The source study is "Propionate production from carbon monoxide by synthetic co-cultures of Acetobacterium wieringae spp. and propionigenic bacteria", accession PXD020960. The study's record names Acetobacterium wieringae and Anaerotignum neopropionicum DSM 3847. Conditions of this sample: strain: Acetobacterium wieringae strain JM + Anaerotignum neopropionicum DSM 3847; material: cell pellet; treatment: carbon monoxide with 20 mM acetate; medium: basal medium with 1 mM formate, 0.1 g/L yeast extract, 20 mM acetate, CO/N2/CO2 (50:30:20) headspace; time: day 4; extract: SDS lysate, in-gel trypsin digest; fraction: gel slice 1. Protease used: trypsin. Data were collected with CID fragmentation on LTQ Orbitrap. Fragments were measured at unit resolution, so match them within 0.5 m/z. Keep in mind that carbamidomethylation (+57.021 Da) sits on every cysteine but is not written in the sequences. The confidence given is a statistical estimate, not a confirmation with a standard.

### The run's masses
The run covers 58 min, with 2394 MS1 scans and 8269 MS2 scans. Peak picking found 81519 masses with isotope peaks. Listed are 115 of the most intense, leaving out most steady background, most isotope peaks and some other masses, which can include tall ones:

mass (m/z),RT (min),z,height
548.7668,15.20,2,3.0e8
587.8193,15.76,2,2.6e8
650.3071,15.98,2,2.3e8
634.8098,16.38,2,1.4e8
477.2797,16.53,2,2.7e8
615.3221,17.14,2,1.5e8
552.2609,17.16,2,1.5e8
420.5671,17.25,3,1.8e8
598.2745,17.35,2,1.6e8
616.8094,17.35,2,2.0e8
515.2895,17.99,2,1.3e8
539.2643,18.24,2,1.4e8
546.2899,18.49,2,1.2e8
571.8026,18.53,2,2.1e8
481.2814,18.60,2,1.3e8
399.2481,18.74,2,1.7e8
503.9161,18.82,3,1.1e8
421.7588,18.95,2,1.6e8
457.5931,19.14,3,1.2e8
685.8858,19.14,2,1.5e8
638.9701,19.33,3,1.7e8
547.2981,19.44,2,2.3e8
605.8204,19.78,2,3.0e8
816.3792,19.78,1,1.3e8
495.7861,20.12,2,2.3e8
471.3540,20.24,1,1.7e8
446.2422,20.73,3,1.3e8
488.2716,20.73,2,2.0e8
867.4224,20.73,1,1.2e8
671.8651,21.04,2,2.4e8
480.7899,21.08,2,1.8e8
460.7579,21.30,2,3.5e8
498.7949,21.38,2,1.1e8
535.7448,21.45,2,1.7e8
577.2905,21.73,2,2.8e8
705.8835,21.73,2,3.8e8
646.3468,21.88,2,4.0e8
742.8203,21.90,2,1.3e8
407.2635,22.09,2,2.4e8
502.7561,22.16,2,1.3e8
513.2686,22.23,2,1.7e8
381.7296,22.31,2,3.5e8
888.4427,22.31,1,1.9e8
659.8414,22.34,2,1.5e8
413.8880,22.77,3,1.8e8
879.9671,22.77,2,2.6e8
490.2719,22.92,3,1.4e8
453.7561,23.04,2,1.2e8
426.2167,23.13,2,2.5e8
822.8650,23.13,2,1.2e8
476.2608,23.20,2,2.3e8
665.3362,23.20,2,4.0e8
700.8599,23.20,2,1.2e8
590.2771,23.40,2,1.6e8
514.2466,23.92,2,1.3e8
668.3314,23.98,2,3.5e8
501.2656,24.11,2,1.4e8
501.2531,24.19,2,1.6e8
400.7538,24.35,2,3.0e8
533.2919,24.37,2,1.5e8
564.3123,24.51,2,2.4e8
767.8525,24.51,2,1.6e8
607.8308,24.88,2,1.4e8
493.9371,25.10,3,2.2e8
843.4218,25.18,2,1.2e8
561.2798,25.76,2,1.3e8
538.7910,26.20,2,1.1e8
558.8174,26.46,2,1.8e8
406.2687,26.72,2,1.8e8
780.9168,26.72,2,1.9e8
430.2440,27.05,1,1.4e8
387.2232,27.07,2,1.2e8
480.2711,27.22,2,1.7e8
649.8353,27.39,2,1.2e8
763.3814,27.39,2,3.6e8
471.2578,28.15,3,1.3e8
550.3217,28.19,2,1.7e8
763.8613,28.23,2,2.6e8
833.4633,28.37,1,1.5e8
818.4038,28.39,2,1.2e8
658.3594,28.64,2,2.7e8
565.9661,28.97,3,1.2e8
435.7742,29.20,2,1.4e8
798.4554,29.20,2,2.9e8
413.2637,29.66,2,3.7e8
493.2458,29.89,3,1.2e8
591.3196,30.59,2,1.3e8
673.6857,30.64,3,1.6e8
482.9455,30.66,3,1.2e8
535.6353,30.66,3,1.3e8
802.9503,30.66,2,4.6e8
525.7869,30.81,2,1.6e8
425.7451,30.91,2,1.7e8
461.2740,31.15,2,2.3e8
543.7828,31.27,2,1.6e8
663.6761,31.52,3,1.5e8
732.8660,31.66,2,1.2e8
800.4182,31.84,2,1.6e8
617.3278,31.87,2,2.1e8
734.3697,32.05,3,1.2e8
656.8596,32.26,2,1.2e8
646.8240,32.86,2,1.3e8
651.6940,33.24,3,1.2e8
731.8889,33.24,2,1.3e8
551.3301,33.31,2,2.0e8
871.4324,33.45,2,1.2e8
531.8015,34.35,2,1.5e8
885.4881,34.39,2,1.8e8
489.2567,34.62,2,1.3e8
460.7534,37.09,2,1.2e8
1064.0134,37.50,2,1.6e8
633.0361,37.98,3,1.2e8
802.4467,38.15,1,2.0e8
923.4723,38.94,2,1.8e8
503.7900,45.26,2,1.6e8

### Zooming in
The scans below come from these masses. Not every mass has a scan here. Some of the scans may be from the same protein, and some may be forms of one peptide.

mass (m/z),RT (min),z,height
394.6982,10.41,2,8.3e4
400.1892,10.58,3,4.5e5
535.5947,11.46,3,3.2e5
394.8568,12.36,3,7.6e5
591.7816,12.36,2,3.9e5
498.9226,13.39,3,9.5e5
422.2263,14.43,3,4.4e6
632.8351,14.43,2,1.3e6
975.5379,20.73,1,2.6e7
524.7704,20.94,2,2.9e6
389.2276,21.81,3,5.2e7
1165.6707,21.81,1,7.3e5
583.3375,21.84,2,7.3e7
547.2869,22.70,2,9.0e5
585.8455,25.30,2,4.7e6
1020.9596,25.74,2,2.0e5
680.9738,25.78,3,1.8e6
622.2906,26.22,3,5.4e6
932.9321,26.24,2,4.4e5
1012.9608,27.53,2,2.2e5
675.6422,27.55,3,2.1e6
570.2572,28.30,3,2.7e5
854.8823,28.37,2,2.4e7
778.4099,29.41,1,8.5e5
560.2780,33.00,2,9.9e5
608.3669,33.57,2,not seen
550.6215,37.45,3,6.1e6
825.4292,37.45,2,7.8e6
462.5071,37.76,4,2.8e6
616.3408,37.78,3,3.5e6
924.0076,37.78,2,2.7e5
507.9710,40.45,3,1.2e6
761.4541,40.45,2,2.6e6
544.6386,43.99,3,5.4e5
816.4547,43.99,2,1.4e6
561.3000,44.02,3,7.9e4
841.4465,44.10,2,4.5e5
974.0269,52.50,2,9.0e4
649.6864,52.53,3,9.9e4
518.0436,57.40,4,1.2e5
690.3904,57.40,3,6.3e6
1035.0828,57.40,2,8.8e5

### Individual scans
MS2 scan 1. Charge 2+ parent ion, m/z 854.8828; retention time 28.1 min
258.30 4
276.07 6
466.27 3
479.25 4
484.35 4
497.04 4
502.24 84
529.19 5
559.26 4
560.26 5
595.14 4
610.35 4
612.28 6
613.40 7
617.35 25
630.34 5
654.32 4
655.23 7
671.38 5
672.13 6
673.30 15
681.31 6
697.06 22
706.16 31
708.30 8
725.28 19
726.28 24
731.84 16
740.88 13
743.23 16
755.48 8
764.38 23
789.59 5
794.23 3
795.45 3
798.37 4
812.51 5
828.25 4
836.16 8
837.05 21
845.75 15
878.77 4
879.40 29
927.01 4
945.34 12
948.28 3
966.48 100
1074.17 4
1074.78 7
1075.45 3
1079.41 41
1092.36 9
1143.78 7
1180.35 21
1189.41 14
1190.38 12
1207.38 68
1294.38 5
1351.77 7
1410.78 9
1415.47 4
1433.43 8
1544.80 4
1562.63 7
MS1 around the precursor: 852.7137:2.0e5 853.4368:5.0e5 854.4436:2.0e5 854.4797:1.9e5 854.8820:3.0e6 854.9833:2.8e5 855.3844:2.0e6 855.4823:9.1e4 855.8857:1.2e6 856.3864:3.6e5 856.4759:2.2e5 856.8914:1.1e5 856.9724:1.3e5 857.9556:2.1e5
Best candidate: IDEGNTLSDFDPEEK
Confidence: 99%
Protein: Elongation factor G (fusA, A0A5D0WND1)
Fragment matches: 276.07 [y2], 502.24 [y4], 617.35 [y5], 764.38 [y6], 879.40 [y7], 966.48 [y8], 1079.41 [y9], 1180.35 [y10], 1294.38 [y11], 740.88 [y13(2+)], 798.37 [y14(2+)], 529.19 [b5], 630.34 [b6], 743.23 [b7], 945.34 [b9], 1092.36 [b10], 1207.38 [b11], 1433.43 [b13], 1562.63 [b14], 948.28 [y8-H2O], 731.84 [y13-H2O(2+)], 612.28 [b6-H2O], 725.28 [b7-H2O], 726.28 [b7-NH3], 812.51 [b8-H2O], 1075.45 [b10-NH3], 1189.41 [b11-H2O], 1415.47 [b13-H2O], 845.75 [precursor-H2O(2+)]

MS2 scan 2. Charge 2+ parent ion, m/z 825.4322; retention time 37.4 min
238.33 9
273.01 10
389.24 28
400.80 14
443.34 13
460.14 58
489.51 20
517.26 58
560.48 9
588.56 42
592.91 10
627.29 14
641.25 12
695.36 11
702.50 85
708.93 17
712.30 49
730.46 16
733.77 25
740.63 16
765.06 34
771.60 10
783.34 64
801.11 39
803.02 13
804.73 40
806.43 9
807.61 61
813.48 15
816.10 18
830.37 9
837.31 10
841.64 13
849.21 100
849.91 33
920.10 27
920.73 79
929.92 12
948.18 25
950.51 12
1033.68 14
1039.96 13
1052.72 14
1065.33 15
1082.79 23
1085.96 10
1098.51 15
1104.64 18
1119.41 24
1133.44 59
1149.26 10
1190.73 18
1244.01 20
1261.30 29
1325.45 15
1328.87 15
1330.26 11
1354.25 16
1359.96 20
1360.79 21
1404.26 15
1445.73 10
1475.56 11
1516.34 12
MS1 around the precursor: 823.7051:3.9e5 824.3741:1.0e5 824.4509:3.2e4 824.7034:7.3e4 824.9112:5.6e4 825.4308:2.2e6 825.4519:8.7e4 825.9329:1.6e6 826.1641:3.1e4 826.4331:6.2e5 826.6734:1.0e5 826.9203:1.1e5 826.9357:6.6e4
Best candidate: TTLTEALAFNAGAVDR
Confidence: 99%
Protein: Elongation factor G (fusA, A0A5D0WND1)
Fragment matches: 389.24 [y3], 460.14 [y4], 517.26 [y5], 588.56 [y6], 702.50 [y7], 849.21 [y8], 920.73 [y9], 1033.68 [y10], 1104.64 [y11], 730.46 [b7], 1133.44 [b11], 1190.73 [b12], 1360.79 [b14], 1475.56 [b15], 273.01 [y2-NH3], 712.30 [b7-H2O], 783.34 [b8-H2O]

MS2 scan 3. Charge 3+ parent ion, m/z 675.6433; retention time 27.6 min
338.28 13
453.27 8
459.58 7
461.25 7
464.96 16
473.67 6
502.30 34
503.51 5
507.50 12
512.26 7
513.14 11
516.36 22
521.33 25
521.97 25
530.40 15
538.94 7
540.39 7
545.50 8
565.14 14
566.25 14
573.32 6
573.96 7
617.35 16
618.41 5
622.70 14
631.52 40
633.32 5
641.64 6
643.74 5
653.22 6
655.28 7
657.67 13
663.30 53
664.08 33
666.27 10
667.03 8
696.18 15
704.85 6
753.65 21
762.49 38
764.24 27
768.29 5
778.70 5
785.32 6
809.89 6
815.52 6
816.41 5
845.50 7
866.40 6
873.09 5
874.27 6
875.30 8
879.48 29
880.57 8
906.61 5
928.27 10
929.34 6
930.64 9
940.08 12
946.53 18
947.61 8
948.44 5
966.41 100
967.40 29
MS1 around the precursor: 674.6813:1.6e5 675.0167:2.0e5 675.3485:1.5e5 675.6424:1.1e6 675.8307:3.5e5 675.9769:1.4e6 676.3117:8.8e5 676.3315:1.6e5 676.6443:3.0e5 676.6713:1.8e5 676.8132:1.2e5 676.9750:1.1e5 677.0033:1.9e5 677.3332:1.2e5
Relative to scan 1, this peptide measures about 316.16 Da heavier. Recurring here: that scan's y4, y5, y7 and y8. Moved by the same mass: that scan's b5 to 845.50 (b8 here), b6 to 946.53 (b9 here).
Best candidate: MGKIDEGNTLSDFDPEEK
Confidence: 99%
Protein: Elongation factor G (fusA, A0A5D0WND1)
Fragment matches: 502.30 [y4], 617.35 [y5], 879.48 [y7], 966.41 [y8], 540.39 [y9(2+)], 845.50 [b8], 946.53 [b9], 530.40 [b10(2+)], 573.96 [b11(2+)], 631.52 [b12(2+)], 704.85 [b13(2+)], 762.49 [b14(2+)], 940.08 [b17(2+)], 464.96 [b9-H2O(2+)], 521.33 [b10-H2O(2+)], 618.41 [y5 13C], 880.57 [y7 13C], 967.40 [y8 13C]

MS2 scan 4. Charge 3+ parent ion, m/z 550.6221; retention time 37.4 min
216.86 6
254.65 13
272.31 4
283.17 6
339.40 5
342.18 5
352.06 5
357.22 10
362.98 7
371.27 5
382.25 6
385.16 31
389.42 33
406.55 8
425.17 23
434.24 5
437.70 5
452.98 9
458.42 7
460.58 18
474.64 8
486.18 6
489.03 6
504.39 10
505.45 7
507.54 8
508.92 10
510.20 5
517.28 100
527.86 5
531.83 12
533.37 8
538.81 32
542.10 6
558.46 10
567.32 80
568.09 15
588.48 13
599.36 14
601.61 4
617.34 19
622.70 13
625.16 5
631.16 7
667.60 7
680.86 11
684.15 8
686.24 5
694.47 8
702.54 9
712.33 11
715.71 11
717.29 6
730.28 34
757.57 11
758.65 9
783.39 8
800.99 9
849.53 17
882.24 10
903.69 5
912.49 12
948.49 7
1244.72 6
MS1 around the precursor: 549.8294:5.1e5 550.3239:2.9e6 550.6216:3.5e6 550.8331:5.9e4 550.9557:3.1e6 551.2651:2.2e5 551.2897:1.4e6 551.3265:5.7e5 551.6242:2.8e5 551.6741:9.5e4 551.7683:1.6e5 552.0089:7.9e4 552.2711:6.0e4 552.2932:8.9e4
Same neutral mass as scan 2, at another charge and at about the same time. Recurring here: that scan's b7, y3, y5, y6, y7 and y8.
Best candidate: TTLTEALAFNAGAVDR
Confidence: 99%
Protein: Elongation factor G (fusA, A0A5D0WND1)
Fragment matches: 389.42 [y3], 517.28 [y5], 588.48 [y6], 702.54 [y7], 849.53 [y8], 425.17 [y8(2+)], 730.28 [b7], 948.49 [b9], 531.83 [b10(2+)], 567.32 [b11(2+)], 680.86 [b14(2+)], 272.31 [y2-H2O], 371.27 [y3-H2O], 715.71 [y14-H2O(2+)], 599.36 [b6-H2O], 712.33 [b7-H2O], 558.46 [b11-H2O(2+)], 1244.72 [b13-NH3], 622.70 [b13-H2O(2+)], 460.58 [y4 or y9(2+)], 617.34 [b6 or y12(2+)]

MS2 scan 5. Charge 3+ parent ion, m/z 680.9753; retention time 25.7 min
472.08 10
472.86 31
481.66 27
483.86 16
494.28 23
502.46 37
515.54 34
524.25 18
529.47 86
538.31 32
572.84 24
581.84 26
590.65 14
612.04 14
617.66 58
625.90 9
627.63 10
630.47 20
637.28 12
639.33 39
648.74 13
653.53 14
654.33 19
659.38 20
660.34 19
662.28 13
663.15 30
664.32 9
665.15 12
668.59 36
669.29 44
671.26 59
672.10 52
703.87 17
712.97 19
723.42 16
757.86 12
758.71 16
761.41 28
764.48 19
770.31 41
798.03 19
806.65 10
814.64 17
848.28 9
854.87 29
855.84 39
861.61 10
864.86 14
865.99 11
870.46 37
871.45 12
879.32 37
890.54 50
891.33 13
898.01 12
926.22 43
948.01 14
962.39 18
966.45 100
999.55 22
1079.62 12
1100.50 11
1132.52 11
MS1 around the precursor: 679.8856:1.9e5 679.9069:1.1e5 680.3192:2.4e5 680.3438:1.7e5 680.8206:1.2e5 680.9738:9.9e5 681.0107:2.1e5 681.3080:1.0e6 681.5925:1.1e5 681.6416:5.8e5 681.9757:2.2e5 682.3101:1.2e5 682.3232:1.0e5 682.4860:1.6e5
Against scan 3, the neutral mass is about 16.00 Da heavier. Shared peaks include scan 3's y4, y5, y7 and y8. Moved by the same mass, divided by the ion's charge: scan 3's b9 to 962.39, b10(2+) to 538.31, b12(2+) to 639.33, b13(2+) to 712.97, b14(2+) to 770.31.
Best candidate: M[Oxidation]GKIDEGNTLSDFDPEEK
Confidence: 99%
Protein: Elongation factor G (fusA, A0A5D0WND1)
Fragment matches: 502.46 [y4], 617.66 [y5], 764.48 [y6], 879.32 [y7], 966.45 [y8], 1079.62 [y9], 962.39 [b9], 538.31 [b10(2+)], 639.33 [b12(2+)], 712.97 [b13(2+)], 770.31 [b14(2+)], 581.84 [b11(2+) or y10-H2O(2+)]

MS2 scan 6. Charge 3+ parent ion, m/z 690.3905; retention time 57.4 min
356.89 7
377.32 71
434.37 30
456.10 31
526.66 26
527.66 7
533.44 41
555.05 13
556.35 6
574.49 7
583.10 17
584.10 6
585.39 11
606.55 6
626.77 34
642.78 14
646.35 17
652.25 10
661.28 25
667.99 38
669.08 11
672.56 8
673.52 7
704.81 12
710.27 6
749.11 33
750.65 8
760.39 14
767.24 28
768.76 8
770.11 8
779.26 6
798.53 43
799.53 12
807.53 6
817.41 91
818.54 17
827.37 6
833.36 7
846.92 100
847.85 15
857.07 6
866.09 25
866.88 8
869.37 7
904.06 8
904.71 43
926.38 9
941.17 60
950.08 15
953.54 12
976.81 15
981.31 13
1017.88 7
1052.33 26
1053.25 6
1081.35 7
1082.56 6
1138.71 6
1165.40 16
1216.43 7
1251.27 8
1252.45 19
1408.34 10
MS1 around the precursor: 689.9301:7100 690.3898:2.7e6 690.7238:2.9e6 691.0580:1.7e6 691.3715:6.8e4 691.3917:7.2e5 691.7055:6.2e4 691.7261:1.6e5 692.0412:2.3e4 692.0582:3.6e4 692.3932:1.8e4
Best candidate: VADAVVIVVDALSGVQVGTEK
Confidence: 99%
Protein: Elongation factor G (fusA, A0A5D0WND1)
Fragment matches: 377.32 [y3], 533.44 [y5], 661.28 [y6], 760.39 [y7], 817.41 [y8], 652.25 [y13(2+)], 807.53 [y16(2+)], 857.07 [y17(2+)], 950.08 [y19(2+)], 356.89 [b4], 456.10 [b5], 555.05 [b6], 767.24 [b8], 981.31 [b10], 1052.33 [b11], 526.66 [b11(2+)], 1165.40 [b12], 583.10 [b12(2+)], 1252.45 [b13], 626.77 [b13(2+)], 704.81 [b15(2+)], 768.76 [b16(2+)], 846.92 [b18(2+)], 642.78 [y13-H2O(2+)], 798.53 [y16-H2O(2+)], 646.35 [b14-H2O(2+)], 1053.25 [b11 13C]

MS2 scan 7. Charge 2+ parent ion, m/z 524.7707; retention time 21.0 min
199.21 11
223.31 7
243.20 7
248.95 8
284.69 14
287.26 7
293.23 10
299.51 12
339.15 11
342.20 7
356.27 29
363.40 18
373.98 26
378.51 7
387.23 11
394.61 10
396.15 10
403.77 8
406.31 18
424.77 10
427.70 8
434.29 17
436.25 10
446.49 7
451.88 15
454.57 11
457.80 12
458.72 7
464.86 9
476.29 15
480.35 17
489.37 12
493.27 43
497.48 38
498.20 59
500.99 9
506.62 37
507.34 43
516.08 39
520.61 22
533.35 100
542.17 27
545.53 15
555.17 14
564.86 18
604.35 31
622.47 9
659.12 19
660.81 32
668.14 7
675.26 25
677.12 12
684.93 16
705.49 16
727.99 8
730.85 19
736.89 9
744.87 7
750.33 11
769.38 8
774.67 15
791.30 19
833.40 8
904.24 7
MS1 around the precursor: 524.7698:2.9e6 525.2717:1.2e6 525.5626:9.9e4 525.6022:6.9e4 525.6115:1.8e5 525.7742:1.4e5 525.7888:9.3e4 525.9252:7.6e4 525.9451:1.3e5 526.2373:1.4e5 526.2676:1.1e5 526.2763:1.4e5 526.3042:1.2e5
Best candidate: ELMAAGLSEK
Confidence: 99%
Protein: Flavin-dependent thymidylate synthase (thyX, A0A1F2PF87)
Fragment matches: 476.29 [y4], 533.35 [y5], 604.35 [y6], 675.26 [y7], 403.77 [y8(2+)], 243.20 [b2], 356.27 [b3-H2O], 498.20 [b5-H2O], 516.08 [precursor-H2O(2+)]

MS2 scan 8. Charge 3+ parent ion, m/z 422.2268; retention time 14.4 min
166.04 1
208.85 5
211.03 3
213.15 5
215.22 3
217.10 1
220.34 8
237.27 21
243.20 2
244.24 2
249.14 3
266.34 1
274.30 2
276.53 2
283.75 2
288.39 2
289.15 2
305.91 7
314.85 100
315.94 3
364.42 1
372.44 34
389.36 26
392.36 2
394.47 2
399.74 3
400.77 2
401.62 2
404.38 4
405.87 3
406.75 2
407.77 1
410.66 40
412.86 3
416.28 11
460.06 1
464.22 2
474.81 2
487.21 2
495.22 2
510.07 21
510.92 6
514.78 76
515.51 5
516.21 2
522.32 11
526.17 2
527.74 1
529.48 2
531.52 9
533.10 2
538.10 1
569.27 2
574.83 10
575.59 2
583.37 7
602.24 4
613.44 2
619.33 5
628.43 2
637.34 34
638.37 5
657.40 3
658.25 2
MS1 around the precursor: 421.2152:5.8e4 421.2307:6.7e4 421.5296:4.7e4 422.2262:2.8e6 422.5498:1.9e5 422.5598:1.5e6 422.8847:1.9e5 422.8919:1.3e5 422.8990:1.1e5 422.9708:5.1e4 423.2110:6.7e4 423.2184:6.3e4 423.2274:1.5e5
Best candidate: VHGLDDPDKIR
Confidence: 99%
Protein: FAD-binding protein (ACWI_13420, A0A1F2PJL2)
Fragment matches: 288.39 [y2], 531.52 [y4], 628.43 [y5], 314.85 [y5(2+)], 372.44 [y6(2+)], 514.78 [y9(2+)], 583.37 [y10(2+)], 237.27 [b2], 522.32 [b5], 637.34 [b6], 389.36 [b4-H2O or y10(3+)], 638.37 [b6 13C]

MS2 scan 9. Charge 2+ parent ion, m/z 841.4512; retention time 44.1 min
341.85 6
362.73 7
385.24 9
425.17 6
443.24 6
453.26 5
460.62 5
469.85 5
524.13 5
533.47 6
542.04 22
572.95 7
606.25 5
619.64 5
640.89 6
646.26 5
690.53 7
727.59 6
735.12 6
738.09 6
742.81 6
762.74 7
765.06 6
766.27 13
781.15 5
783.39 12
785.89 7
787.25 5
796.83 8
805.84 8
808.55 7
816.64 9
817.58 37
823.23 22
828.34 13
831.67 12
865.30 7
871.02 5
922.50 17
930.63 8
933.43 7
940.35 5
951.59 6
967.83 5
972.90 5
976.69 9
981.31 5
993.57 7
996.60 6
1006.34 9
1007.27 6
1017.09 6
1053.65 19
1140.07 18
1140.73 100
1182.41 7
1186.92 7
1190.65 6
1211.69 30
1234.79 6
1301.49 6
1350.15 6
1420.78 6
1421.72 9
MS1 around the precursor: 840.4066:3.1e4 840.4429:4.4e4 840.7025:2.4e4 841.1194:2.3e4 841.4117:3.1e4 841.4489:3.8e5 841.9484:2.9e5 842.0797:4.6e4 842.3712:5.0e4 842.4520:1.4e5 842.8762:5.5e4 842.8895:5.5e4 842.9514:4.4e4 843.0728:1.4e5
Best candidate: ELEVAPIIGMEDPLR
Confidence: 99%
Protein: 23S rRNA (Uracil(1939)-C(5))-methyltransferase RlmD (rlmD, A0ABY6HAZ9)
Fragment matches: 385.24 [y3], 817.58 [y7], 930.63 [y8], 1140.73 [y10], 1211.69 [y11], 542.04 [b5], 922.50 [b9], 1053.65 [b10], 1421.72 [y13-H2O], 453.26 [b4-H2O], 443.24 [a4]

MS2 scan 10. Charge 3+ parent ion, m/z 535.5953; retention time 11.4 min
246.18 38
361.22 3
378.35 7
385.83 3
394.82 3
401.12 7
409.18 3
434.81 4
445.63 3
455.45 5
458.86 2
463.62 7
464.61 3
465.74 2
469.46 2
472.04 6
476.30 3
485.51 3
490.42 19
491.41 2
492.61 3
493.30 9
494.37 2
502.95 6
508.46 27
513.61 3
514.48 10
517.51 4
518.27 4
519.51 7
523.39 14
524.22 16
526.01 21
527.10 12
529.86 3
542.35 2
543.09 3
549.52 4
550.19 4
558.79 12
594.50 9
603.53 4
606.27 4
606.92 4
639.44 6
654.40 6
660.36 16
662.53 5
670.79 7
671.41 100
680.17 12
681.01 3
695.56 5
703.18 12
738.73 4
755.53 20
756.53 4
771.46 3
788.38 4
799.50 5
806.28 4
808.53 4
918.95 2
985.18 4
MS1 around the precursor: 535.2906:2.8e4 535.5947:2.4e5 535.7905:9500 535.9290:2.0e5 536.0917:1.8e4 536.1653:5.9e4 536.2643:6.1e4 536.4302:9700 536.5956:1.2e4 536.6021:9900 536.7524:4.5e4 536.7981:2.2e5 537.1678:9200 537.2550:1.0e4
Best candidate: QAAM[Oxidation]AAEKQGIEDAR
Confidence: 99%
Protein: Flavin-dependent thymidylate synthase (thyX, A0A1F2PF87)
Fragment matches: 246.18 [y2], 361.22 [y3], 490.42 [y4], 660.36 [y6], 788.38 [y7], 394.82 [y7(2+)], 458.86 [y8(2+)], 523.39 [y9(2+)], 594.50 [y11(2+)], 703.18 [y13(2+)], 680.17 [b13(2+)], 514.48 [y9-H2O(2+)], 671.41 [b13-H2O(2+)], 491.41 [y4 13C]

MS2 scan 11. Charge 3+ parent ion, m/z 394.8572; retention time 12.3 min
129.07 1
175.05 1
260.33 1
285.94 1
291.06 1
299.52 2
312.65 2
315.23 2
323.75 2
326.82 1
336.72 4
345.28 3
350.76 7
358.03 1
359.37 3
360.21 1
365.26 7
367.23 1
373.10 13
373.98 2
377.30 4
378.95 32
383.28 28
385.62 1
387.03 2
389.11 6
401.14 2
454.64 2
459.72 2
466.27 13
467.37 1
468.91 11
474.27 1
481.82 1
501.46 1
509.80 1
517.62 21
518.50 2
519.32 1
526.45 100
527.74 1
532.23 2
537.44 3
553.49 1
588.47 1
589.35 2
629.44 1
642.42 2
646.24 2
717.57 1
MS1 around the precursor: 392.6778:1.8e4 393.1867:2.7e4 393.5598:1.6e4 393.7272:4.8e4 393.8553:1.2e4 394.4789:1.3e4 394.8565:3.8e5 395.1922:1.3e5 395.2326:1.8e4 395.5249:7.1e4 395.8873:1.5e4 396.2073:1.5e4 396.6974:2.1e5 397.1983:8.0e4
Best candidate: MDRENATFAK
Confidence: 99%
Protein: Elongation factor G (fusA, A0A5D0WND1)
Fragment matches: 365.26 [y3], 466.27 [y4], 537.44 [y5], 468.91 [y8(2+)], 526.45 [y9(2+)], 359.37 [b6(2+)], 459.72 [y8-H2O(2+)], 517.62 [y9-H2O(2+) or y9-NH3(2+)], 389.11 [precursor-H2O(3+)], 467.37 [y4 13C]

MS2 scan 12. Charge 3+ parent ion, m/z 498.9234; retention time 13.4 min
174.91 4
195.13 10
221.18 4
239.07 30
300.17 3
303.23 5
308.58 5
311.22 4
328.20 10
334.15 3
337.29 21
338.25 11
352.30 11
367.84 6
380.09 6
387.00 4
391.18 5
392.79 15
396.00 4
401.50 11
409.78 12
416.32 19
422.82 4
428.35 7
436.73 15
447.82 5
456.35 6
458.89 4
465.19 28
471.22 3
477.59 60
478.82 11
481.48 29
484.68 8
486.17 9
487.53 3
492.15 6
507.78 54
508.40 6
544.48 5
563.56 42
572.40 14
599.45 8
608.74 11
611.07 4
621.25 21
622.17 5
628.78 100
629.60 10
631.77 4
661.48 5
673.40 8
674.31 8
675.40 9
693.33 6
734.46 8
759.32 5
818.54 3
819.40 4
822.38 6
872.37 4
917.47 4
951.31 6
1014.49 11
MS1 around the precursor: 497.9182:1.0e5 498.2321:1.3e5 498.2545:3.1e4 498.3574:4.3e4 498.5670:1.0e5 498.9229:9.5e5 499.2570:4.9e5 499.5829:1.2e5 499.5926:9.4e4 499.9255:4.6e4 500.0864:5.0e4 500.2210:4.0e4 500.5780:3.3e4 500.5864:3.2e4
Best candidate: THLEPDEEKLQR
Confidence: 99%
Protein: Ribonuclease R (rnr, A0A136WAV5, Anaerotignum neopropionicum)
Fragment matches: 303.23 [y2], 416.32 [y3], 544.48 [y4], 673.40 [y5], 337.29 [y5(2+)], 917.47 [y7], 1014.49 [y8], 507.78 [y8(2+)], 572.40 [y9(2+)], 628.78 [y10(2+)], 239.07 [b2], 352.30 [b3], 481.48 [b4], 693.33 [b6], 822.38 [b7], 951.31 [b8], 563.56 [y9-H2O(2+)], 221.18 [b2-H2O], 334.15 [b3-H2O], 675.40 [b6-H2O]

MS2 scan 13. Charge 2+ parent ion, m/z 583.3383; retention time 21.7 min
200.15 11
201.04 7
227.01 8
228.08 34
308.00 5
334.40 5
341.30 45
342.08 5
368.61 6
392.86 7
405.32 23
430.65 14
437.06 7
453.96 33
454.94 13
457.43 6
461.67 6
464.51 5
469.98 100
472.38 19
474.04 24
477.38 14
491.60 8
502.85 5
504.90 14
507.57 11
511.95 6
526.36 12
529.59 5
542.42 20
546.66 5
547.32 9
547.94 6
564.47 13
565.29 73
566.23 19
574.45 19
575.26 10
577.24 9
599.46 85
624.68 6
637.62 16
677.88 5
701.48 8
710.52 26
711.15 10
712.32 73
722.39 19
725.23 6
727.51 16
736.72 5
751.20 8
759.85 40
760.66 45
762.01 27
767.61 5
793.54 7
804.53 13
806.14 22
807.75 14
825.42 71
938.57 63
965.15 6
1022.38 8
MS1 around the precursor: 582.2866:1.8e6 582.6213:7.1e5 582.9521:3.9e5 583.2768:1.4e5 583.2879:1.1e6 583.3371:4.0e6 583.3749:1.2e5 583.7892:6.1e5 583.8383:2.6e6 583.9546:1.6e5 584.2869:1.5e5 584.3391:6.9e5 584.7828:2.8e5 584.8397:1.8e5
Best candidate: NILILGHGGSGK
Confidence: 99%
Protein: Elongation factor G (fusA, A0A5D0WND1)
Fragment matches: 405.32 [y5], 542.42 [y6], 599.46 [y7], 712.32 [y8], 825.42 [y9], 938.57 [y10], 469.98 [y10(2+)], 526.36 [y11(2+)], 228.08 [b2], 341.30 [b3], 200.15 [a2], 574.45 [precursor-H2O(2+)]

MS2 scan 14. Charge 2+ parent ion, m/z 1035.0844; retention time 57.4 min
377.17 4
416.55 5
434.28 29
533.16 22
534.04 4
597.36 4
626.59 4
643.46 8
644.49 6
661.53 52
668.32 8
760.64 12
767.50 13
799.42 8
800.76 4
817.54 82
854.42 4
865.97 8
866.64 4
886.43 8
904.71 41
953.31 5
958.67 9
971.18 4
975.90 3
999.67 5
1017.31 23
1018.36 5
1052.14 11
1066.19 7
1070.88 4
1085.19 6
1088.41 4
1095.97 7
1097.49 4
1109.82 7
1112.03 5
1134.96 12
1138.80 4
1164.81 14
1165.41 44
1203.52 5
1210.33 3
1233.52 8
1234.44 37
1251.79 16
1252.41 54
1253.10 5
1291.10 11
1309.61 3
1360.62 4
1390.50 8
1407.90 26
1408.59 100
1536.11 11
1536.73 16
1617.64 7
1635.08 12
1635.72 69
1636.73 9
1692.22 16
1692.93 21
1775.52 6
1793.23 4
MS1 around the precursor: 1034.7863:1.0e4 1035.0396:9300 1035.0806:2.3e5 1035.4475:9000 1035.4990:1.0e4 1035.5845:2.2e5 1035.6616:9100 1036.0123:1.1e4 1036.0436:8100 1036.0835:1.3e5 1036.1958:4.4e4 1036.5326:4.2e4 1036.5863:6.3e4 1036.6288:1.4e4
Same neutral mass as scan 6, at another charge and at about the same time. Shared peaks include scan 6's b8, b12, b13, y3, y5, y6 and y8.
Best candidate: VADAVVIVVDALSGVQVGTEK
Confidence: 99%
Protein: Elongation factor G (fusA, A0A5D0WND1)
Fragment matches: 377.17 [y3], 434.28 [y4], 533.16 [y5], 661.53 [y6], 817.54 [y8], 1017.31 [y10], 1088.41 [y11], 1203.52 [y12], 668.32 [b7], 767.50 [b8], 866.64 [b9], 1165.41 [b12], 1252.41 [b13], 1309.61 [b14], 1408.59 [b15], 1536.73 [b16], 1635.72 [b17], 1692.93 [b18], 799.42 [y8-H2O], 886.43 [y9-H2O], 1234.44 [b13-H2O], 1390.50 [b15-H2O], 1617.64 [b17-H2O], 534.04 [y5 13C], 1018.36 [y10 13C], 1636.73 [b17 13C]

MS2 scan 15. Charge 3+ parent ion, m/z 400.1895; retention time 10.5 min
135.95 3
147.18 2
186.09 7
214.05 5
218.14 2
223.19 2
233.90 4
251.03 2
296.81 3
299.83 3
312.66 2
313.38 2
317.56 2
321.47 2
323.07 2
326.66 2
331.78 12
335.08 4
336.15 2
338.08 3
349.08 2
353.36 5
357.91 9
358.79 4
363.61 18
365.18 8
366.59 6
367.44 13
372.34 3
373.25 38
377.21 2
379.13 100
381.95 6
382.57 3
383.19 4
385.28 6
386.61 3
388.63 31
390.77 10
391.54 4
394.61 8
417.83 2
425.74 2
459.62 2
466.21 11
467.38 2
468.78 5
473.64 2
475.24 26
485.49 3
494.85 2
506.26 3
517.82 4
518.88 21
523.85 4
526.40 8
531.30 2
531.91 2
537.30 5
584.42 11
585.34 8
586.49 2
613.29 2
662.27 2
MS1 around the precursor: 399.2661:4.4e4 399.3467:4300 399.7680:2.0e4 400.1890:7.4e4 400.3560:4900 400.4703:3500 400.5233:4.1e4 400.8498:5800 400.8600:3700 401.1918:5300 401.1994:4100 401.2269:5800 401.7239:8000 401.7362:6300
Against scan 11, the neutral mass is about 16.00 Da heavier. Shared peaks include scan 11's y3, y4, y5 and y9(2+). Moved by the same mass, divided by the ion's charge: scan 11's b6(2+) to 367.44.
Best candidate: M[Oxidation]DRENATFAK
Confidence: 99%
Protein: Elongation factor G (fusA, A0A5D0WND1)
Fragment matches: 218.14 [y2], 365.18 [y3], 466.21 [y4], 537.30 [y5], 390.77 [y7(2+)], 526.40 [y9(2+)], 662.27 [b5], 331.78 [b5(2+)], 367.44 [b6(2+)], 467.38 [y4 13C]

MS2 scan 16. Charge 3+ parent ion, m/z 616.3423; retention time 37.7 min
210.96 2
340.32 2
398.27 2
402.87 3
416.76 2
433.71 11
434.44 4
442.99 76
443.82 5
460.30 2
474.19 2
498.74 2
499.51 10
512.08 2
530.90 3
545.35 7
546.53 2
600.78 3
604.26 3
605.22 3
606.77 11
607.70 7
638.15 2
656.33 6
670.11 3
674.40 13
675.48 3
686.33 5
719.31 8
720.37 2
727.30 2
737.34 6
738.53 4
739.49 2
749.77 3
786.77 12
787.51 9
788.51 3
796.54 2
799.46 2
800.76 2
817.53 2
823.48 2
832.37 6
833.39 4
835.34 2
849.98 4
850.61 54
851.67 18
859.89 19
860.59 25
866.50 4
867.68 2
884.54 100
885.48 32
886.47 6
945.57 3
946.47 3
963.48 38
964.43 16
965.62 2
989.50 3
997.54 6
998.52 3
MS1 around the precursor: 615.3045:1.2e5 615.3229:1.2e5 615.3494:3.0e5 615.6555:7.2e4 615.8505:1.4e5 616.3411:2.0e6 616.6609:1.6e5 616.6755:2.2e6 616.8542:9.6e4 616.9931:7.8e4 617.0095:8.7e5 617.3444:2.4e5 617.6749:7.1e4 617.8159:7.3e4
Best candidate: KFSISSSIIPLEFGGHK
Confidence: 99%
Protein: Elongation factor G (fusA, A0A5D0WND1)
Fragment matches: 674.40 [y6], 787.51 [y7], 884.54 [y8], 442.99 [y8(2+)], 997.54 [y9], 499.51 [y9(2+)], 686.33 [y13(2+)], 786.77 [y15(2+)], 859.89 [y16(2+)], 737.34 [b7], 850.61 [b8], 963.48 [b9], 530.90 [b10(2+)], 656.33 [y6-H2O], 433.71 [y8-H2O(2+)], 945.57 [b9-H2O], 675.48 [y6 13C], 788.51 [y7 13C], 851.67 [b8 13C], 885.48 [y8 13C], 964.43 [b9 13C], 998.52 [y9 13C]

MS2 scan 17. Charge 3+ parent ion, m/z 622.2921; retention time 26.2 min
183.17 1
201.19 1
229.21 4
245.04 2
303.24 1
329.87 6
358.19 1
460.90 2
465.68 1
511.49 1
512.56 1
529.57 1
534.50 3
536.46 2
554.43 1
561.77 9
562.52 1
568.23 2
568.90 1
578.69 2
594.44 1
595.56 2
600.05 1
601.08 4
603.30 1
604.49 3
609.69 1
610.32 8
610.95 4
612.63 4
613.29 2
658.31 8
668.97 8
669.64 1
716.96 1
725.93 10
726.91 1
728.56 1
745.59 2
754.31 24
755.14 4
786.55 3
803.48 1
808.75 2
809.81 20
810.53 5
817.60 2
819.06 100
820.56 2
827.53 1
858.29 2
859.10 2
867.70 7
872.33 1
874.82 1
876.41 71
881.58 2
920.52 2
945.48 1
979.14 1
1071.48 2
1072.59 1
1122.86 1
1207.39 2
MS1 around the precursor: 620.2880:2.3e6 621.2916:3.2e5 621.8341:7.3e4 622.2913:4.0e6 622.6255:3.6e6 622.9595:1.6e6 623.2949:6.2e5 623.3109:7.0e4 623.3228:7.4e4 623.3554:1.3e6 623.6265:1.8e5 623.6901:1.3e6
Relative to scan 1, the neutral mass is about 156.10 Da heavier. Shared peaks include scan 1's b11. Shifted by that mass, divided by the ion's charge: that scan's y4 to 658.31 (y5 here), y6 to 920.52 (y7 here), y13(2+) to 819.06 (y14(2+) here), y14(2+) to 876.41 (y15(2+) here).
Best candidate: IDEGNTLSDFDPEEKR
Confidence: 99%
Protein: Elongation factor G (fusA, A0A5D0WND1)
Fragment matches: 658.31 [y5], 329.87 [y5(2+)], 920.52 [y7], 561.77 [y9(2+)], 668.97 [y11(2+)], 725.93 [y12(2+)], 754.31 [y13(2+)], 819.06 [y14(2+)], 876.41 [y15(2+)], 229.21 [b2], 1207.39 [b11], 604.49 [b11(2+)], 809.81 [y14-H2O(2+)]

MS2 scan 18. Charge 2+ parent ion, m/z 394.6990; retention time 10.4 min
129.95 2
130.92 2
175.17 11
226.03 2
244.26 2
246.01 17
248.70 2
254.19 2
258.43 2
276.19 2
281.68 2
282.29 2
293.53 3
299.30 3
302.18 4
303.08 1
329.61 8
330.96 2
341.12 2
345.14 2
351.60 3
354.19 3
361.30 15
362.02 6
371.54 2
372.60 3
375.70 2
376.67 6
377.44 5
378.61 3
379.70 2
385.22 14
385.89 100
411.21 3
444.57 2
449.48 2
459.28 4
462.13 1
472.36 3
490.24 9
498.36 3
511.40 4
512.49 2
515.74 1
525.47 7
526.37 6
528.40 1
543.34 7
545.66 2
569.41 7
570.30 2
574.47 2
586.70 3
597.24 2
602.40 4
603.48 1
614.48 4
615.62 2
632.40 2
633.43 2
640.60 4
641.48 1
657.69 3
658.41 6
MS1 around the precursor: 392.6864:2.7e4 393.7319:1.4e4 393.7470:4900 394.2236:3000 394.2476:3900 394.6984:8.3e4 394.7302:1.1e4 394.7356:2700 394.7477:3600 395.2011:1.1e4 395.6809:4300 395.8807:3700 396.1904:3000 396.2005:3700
Best candidate: QGIEDAR
Confidence: 99%
Protein: Flavin-dependent thymidylate synthase (thyX, A0A1F2PF87)
Fragment matches: 175.17 [y1], 361.30 [y3], 490.24 [y4], 299.30 [b3], 543.34 [b5], 614.48 [b6], 472.36 [y4-H2O], 282.29 [b3-NH3], 411.21 [b4-NH3], 597.24 [b6-NH3], 246.01 [y2 or y4(2+)], 385.89 [precursor-H2O(2+)], 615.62 [b6 13C]

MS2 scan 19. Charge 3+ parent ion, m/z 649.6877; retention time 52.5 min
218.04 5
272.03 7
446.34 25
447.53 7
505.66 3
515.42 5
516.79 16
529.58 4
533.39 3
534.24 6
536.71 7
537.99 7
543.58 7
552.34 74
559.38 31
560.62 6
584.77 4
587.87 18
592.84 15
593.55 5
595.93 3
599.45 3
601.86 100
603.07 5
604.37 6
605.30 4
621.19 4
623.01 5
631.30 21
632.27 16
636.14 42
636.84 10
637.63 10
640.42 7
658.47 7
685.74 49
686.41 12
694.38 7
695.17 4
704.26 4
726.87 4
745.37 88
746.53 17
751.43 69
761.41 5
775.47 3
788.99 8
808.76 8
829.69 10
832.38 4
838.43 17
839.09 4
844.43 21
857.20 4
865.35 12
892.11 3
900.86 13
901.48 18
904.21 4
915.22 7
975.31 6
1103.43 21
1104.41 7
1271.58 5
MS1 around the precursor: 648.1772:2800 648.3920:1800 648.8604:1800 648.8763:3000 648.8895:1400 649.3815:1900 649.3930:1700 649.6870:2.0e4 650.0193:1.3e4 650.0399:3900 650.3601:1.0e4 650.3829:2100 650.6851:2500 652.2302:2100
Best candidate: DGVVKEFEQAVSVLDIAK
Confidence: 99%
Protein: Threonine--tRNA ligase (thrZ, A0A136WFT7, Anaerotignum neopropionicum)
Fragment matches: 218.04 [y2], 446.34 [y4], 559.38 [y5], 658.47 [y6], 745.37 [y7], 844.43 [y8], 788.99 [y14(2+)], 838.43 [y15(2+)], 272.03 [b3], 775.47 [b7], 516.79 [b9(2+)], 1103.43 [b10], 552.34 [b10(2+)], 601.86 [b11(2+)], 751.43 [b14(2+)], 808.76 [b15(2+)], 865.35 [b16(2+)], 900.86 [b17(2+)], 640.42 [y6-H2O], 592.84 [b11-H2O(2+)], 1271.58 [b12-H2O], 636.14 [b12-H2O(2+)], 685.74 [b13-H2O(2+)], 447.53 [y4 13C], 746.53 [y7 13C], 1104.41 [b10 13C]

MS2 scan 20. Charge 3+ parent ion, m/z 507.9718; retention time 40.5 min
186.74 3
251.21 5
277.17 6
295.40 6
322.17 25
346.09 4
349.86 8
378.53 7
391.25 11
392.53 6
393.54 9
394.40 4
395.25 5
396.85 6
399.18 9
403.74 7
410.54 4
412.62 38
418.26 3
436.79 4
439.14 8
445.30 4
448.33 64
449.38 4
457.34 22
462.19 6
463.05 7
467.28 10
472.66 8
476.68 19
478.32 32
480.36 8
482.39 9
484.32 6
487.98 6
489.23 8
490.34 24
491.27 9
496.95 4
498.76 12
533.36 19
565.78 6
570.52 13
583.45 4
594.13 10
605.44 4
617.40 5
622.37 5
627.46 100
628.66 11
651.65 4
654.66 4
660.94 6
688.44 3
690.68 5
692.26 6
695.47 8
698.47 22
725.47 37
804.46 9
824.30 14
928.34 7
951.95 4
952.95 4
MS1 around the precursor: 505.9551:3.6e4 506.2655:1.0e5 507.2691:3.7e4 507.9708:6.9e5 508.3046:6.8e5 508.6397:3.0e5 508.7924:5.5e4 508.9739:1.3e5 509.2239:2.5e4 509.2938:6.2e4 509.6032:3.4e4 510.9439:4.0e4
Best candidate: QAIIEGIVAGIPNVK
Confidence: 99%
Protein: 23S rRNA (Uracil(1939)-C(5))-methyltransferase RlmD (rlmD, A0ABY6HAZ9)
Fragment matches: 457.34 [y4], 570.52 [y5], 627.46 [y6], 698.47 [y7], 349.86 [y7(2+)], 399.18 [y8(2+)], 484.32 [y10(2+)], 605.44 [y12(2+)], 725.47 [b7], 412.62 [b8(2+)], 448.33 [b9(2+)], 476.68 [b10(2+)], 533.36 [b11(2+)]

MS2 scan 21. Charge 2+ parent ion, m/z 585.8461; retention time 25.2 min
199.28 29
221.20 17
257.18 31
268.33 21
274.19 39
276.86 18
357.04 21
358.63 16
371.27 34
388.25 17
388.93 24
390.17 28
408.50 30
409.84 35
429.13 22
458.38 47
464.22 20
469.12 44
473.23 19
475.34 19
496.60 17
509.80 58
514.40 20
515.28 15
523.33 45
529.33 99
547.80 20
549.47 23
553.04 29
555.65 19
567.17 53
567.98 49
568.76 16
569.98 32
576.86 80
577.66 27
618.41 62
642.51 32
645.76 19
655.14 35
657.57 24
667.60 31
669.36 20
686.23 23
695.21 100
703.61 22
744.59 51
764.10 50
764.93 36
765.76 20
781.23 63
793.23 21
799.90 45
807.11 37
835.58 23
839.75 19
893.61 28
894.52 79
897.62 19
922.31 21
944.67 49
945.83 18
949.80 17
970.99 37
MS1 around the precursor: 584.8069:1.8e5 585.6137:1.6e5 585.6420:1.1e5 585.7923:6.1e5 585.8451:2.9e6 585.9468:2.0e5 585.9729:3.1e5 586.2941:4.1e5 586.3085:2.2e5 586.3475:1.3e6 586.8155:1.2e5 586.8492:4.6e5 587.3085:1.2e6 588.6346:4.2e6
Best candidate: LLSISQASPVR
Confidence: 99%
Protein: 23S rRNA (Uracil(1939)-C(5))-methyltransferase RlmD (rlmD, A0ABY6HAZ9)
Fragment matches: 274.19 [y2], 371.27 [y3], 458.38 [y4], 529.33 [y5], 657.57 [y6], 744.59 [y7], 944.67 [y9], 514.40 [b5], 642.51 [b6], 897.62 [b9], 199.28 [a2], 576.86 [precursor-H2O(2+)], 945.83 [y9 13C]

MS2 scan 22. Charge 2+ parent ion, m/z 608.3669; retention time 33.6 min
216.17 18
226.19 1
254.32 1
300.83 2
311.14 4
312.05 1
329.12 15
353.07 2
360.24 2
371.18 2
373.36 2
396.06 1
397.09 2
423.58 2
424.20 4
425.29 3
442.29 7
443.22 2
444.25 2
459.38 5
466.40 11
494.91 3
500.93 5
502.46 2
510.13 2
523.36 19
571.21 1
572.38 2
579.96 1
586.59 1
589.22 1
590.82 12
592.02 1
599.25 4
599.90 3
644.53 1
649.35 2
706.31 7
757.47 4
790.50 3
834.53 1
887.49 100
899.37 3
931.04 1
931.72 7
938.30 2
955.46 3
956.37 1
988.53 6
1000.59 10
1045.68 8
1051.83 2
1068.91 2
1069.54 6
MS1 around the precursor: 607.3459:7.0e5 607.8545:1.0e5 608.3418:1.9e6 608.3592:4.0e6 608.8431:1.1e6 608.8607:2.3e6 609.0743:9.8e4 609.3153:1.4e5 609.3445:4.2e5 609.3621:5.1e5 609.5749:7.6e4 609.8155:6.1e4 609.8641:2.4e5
Best candidate: TNIPAFIVVNK
Confidence: 90%
Protein: Elongation factor G (fusA, A0A5D0WND1)
Fragment matches: 360.24 [y3], 459.38 [y4], 790.50 [y7], 887.49 [y8], 1000.59 [y9], 500.93 [y9(2+)], 216.17 [b2], 329.12 [b3], 757.47 [b7], 955.46 [b9], 1069.54 [b10], 442.29 [y4-NH3], 311.14 [b3-H2O], 599.25 [precursor-H2O(2+)], 443.22 [y4-NH3 13C], 956.37 [b9 13C]

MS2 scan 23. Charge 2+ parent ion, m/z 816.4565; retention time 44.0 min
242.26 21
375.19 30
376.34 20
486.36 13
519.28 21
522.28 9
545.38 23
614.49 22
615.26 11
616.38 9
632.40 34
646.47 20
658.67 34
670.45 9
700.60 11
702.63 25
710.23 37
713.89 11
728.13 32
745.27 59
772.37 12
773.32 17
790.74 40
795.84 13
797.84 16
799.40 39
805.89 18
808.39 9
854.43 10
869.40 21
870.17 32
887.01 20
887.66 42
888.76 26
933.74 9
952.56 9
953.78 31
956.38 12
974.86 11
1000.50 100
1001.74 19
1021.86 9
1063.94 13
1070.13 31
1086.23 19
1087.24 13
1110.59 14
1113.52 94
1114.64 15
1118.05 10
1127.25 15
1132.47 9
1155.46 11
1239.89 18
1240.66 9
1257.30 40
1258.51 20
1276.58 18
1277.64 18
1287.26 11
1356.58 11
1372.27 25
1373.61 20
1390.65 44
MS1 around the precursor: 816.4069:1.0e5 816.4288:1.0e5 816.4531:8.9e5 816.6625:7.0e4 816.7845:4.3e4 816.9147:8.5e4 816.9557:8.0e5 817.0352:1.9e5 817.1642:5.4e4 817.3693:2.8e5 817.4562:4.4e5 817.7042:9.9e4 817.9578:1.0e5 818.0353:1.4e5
Best candidate: IQNYLINDLGIDIK
Confidence: 99%
Protein: FAD-binding protein (ACWI_13420, A0A1F2PJL2)
Fragment matches: 375.19 [y3], 545.38 [y5], 658.67 [y6], 773.32 [y7], 887.66 [y8], 1000.50 [y9], 1113.52 [y10], 1276.58 [y11], 1390.65 [y12], 242.26 [b2], 519.28 [b4], 632.40 [b5], 745.27 [b6], 869.40 [y8-H2O], 1373.61 [y12-NH3], 614.49 [b5-H2O], 956.38 [b8-H2O], 888.76 [y8 13C], 1114.64 [y10 13C], 1277.64 [y11 13C]

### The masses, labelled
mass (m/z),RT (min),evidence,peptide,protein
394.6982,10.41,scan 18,QGIEDAR,thyX
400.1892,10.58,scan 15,M[Oxidation]DRENATFAK,fusA
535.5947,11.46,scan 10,QAAM[Oxidation]AAEKQGIEDAR,thyX
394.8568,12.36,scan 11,MDRENATFAK,fusA
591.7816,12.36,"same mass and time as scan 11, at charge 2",MDRENATFAK,fusA
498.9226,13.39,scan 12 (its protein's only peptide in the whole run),THLEPDEEKLQR,rnr (rests on one peptide)
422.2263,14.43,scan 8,VHGLDDPDKIR,FAD-binding protein (A0A1F2PJL2)
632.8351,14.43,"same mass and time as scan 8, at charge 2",VHGLDDPDKIR,FAD-binding protein (A0A1F2PJL2)
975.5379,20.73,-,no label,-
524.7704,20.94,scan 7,ELMAAGLSEK,thyX
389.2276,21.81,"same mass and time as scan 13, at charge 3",NILILGHGGSGK,fusA
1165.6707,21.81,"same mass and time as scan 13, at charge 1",NILILGHGGSGK,fusA
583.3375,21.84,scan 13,NILILGHGGSGK,fusA
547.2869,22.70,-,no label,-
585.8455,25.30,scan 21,LLSISQASPVR,rlmD
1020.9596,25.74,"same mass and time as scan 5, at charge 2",M[Oxidation]GKIDEGNTLSDFDPEEK,fusA
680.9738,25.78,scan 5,M[Oxidation]GKIDEGNTLSDFDPEEK,fusA
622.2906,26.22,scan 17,IDEGNTLSDFDPEEKR,fusA
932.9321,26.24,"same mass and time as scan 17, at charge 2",IDEGNTLSDFDPEEKR,fusA
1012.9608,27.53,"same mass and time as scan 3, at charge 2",MGKIDEGNTLSDFDPEEK,fusA
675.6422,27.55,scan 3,MGKIDEGNTLSDFDPEEK,fusA
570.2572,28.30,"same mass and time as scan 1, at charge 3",IDEGNTLSDFDPEEK,fusA
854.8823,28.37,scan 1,IDEGNTLSDFDPEEK,fusA
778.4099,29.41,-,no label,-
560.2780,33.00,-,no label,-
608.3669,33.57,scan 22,TNIPAFIVVNK,fusA
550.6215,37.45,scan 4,TTLTEALAFNAGAVDR,fusA
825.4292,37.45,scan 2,TTLTEALAFNAGAVDR,fusA
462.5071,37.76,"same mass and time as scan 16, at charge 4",KFSISSSIIPLEFGGHK,fusA
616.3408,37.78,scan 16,KFSISSSIIPLEFGGHK,fusA
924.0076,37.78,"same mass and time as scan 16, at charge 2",KFSISSSIIPLEFGGHK,fusA
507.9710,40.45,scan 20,QAIIEGIVAGIPNVK,rlmD
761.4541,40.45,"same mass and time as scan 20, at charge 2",QAIIEGIVAGIPNVK,rlmD
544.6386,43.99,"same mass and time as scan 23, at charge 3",IQNYLINDLGIDIK,FAD-binding protein (A0A1F2PJL2)
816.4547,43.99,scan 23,IQNYLINDLGIDIK,FAD-binding protein (A0A1F2PJL2)
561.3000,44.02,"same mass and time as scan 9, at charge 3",ELEVAPIIGMEDPLR,rlmD
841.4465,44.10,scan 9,ELEVAPIIGMEDPLR,rlmD
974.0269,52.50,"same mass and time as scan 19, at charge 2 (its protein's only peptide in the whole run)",DGVVKEFEQAVSVLDIAK,thrZ (rests on one peptide)
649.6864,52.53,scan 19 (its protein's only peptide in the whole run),DGVVKEFEQAVSVLDIAK,thrZ (rests on one peptide)
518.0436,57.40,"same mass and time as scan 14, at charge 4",VADAVVIVVDALSGVQVGTEK,fusA
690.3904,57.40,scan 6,VADAVVIVVDALSGVQVGTEK,fusA
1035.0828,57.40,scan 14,VADAVVIVVDALSGVQVGTEK,fusA

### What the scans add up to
- Scans 1, 2, 3, 4, 5, 6, 11, 13, 14, 15, 16, 17 and 22: 9 peptides of Elongation factor G (fusA, A0A5D0WND1). These scans cover residues 11-57, 59-75, 97-117 and 125-145 of its 693 residues.
- Scans 7, 10 and 18: 3 peptides of Flavin-dependent thymidylate synthase (thyX, A0A1F2PF87). These scans cover residues 145-169 of its 256 residues.
- Scans 8 and 23: 2 peptides of FAD-binding protein (ACWI_13420, A0A1F2PJL2). These scans cover residues 114-124 and 157-170 of its 462 residues.
- Scans 9, 20 and 21: 3 peptides of 23S rRNA (Uracil(1939)-C(5))-methyltransferase RlmD (rlmD, A0ABY6HAZ9). These scans cover residues 63-73, 117-131 and 224-238 of its 558 residues.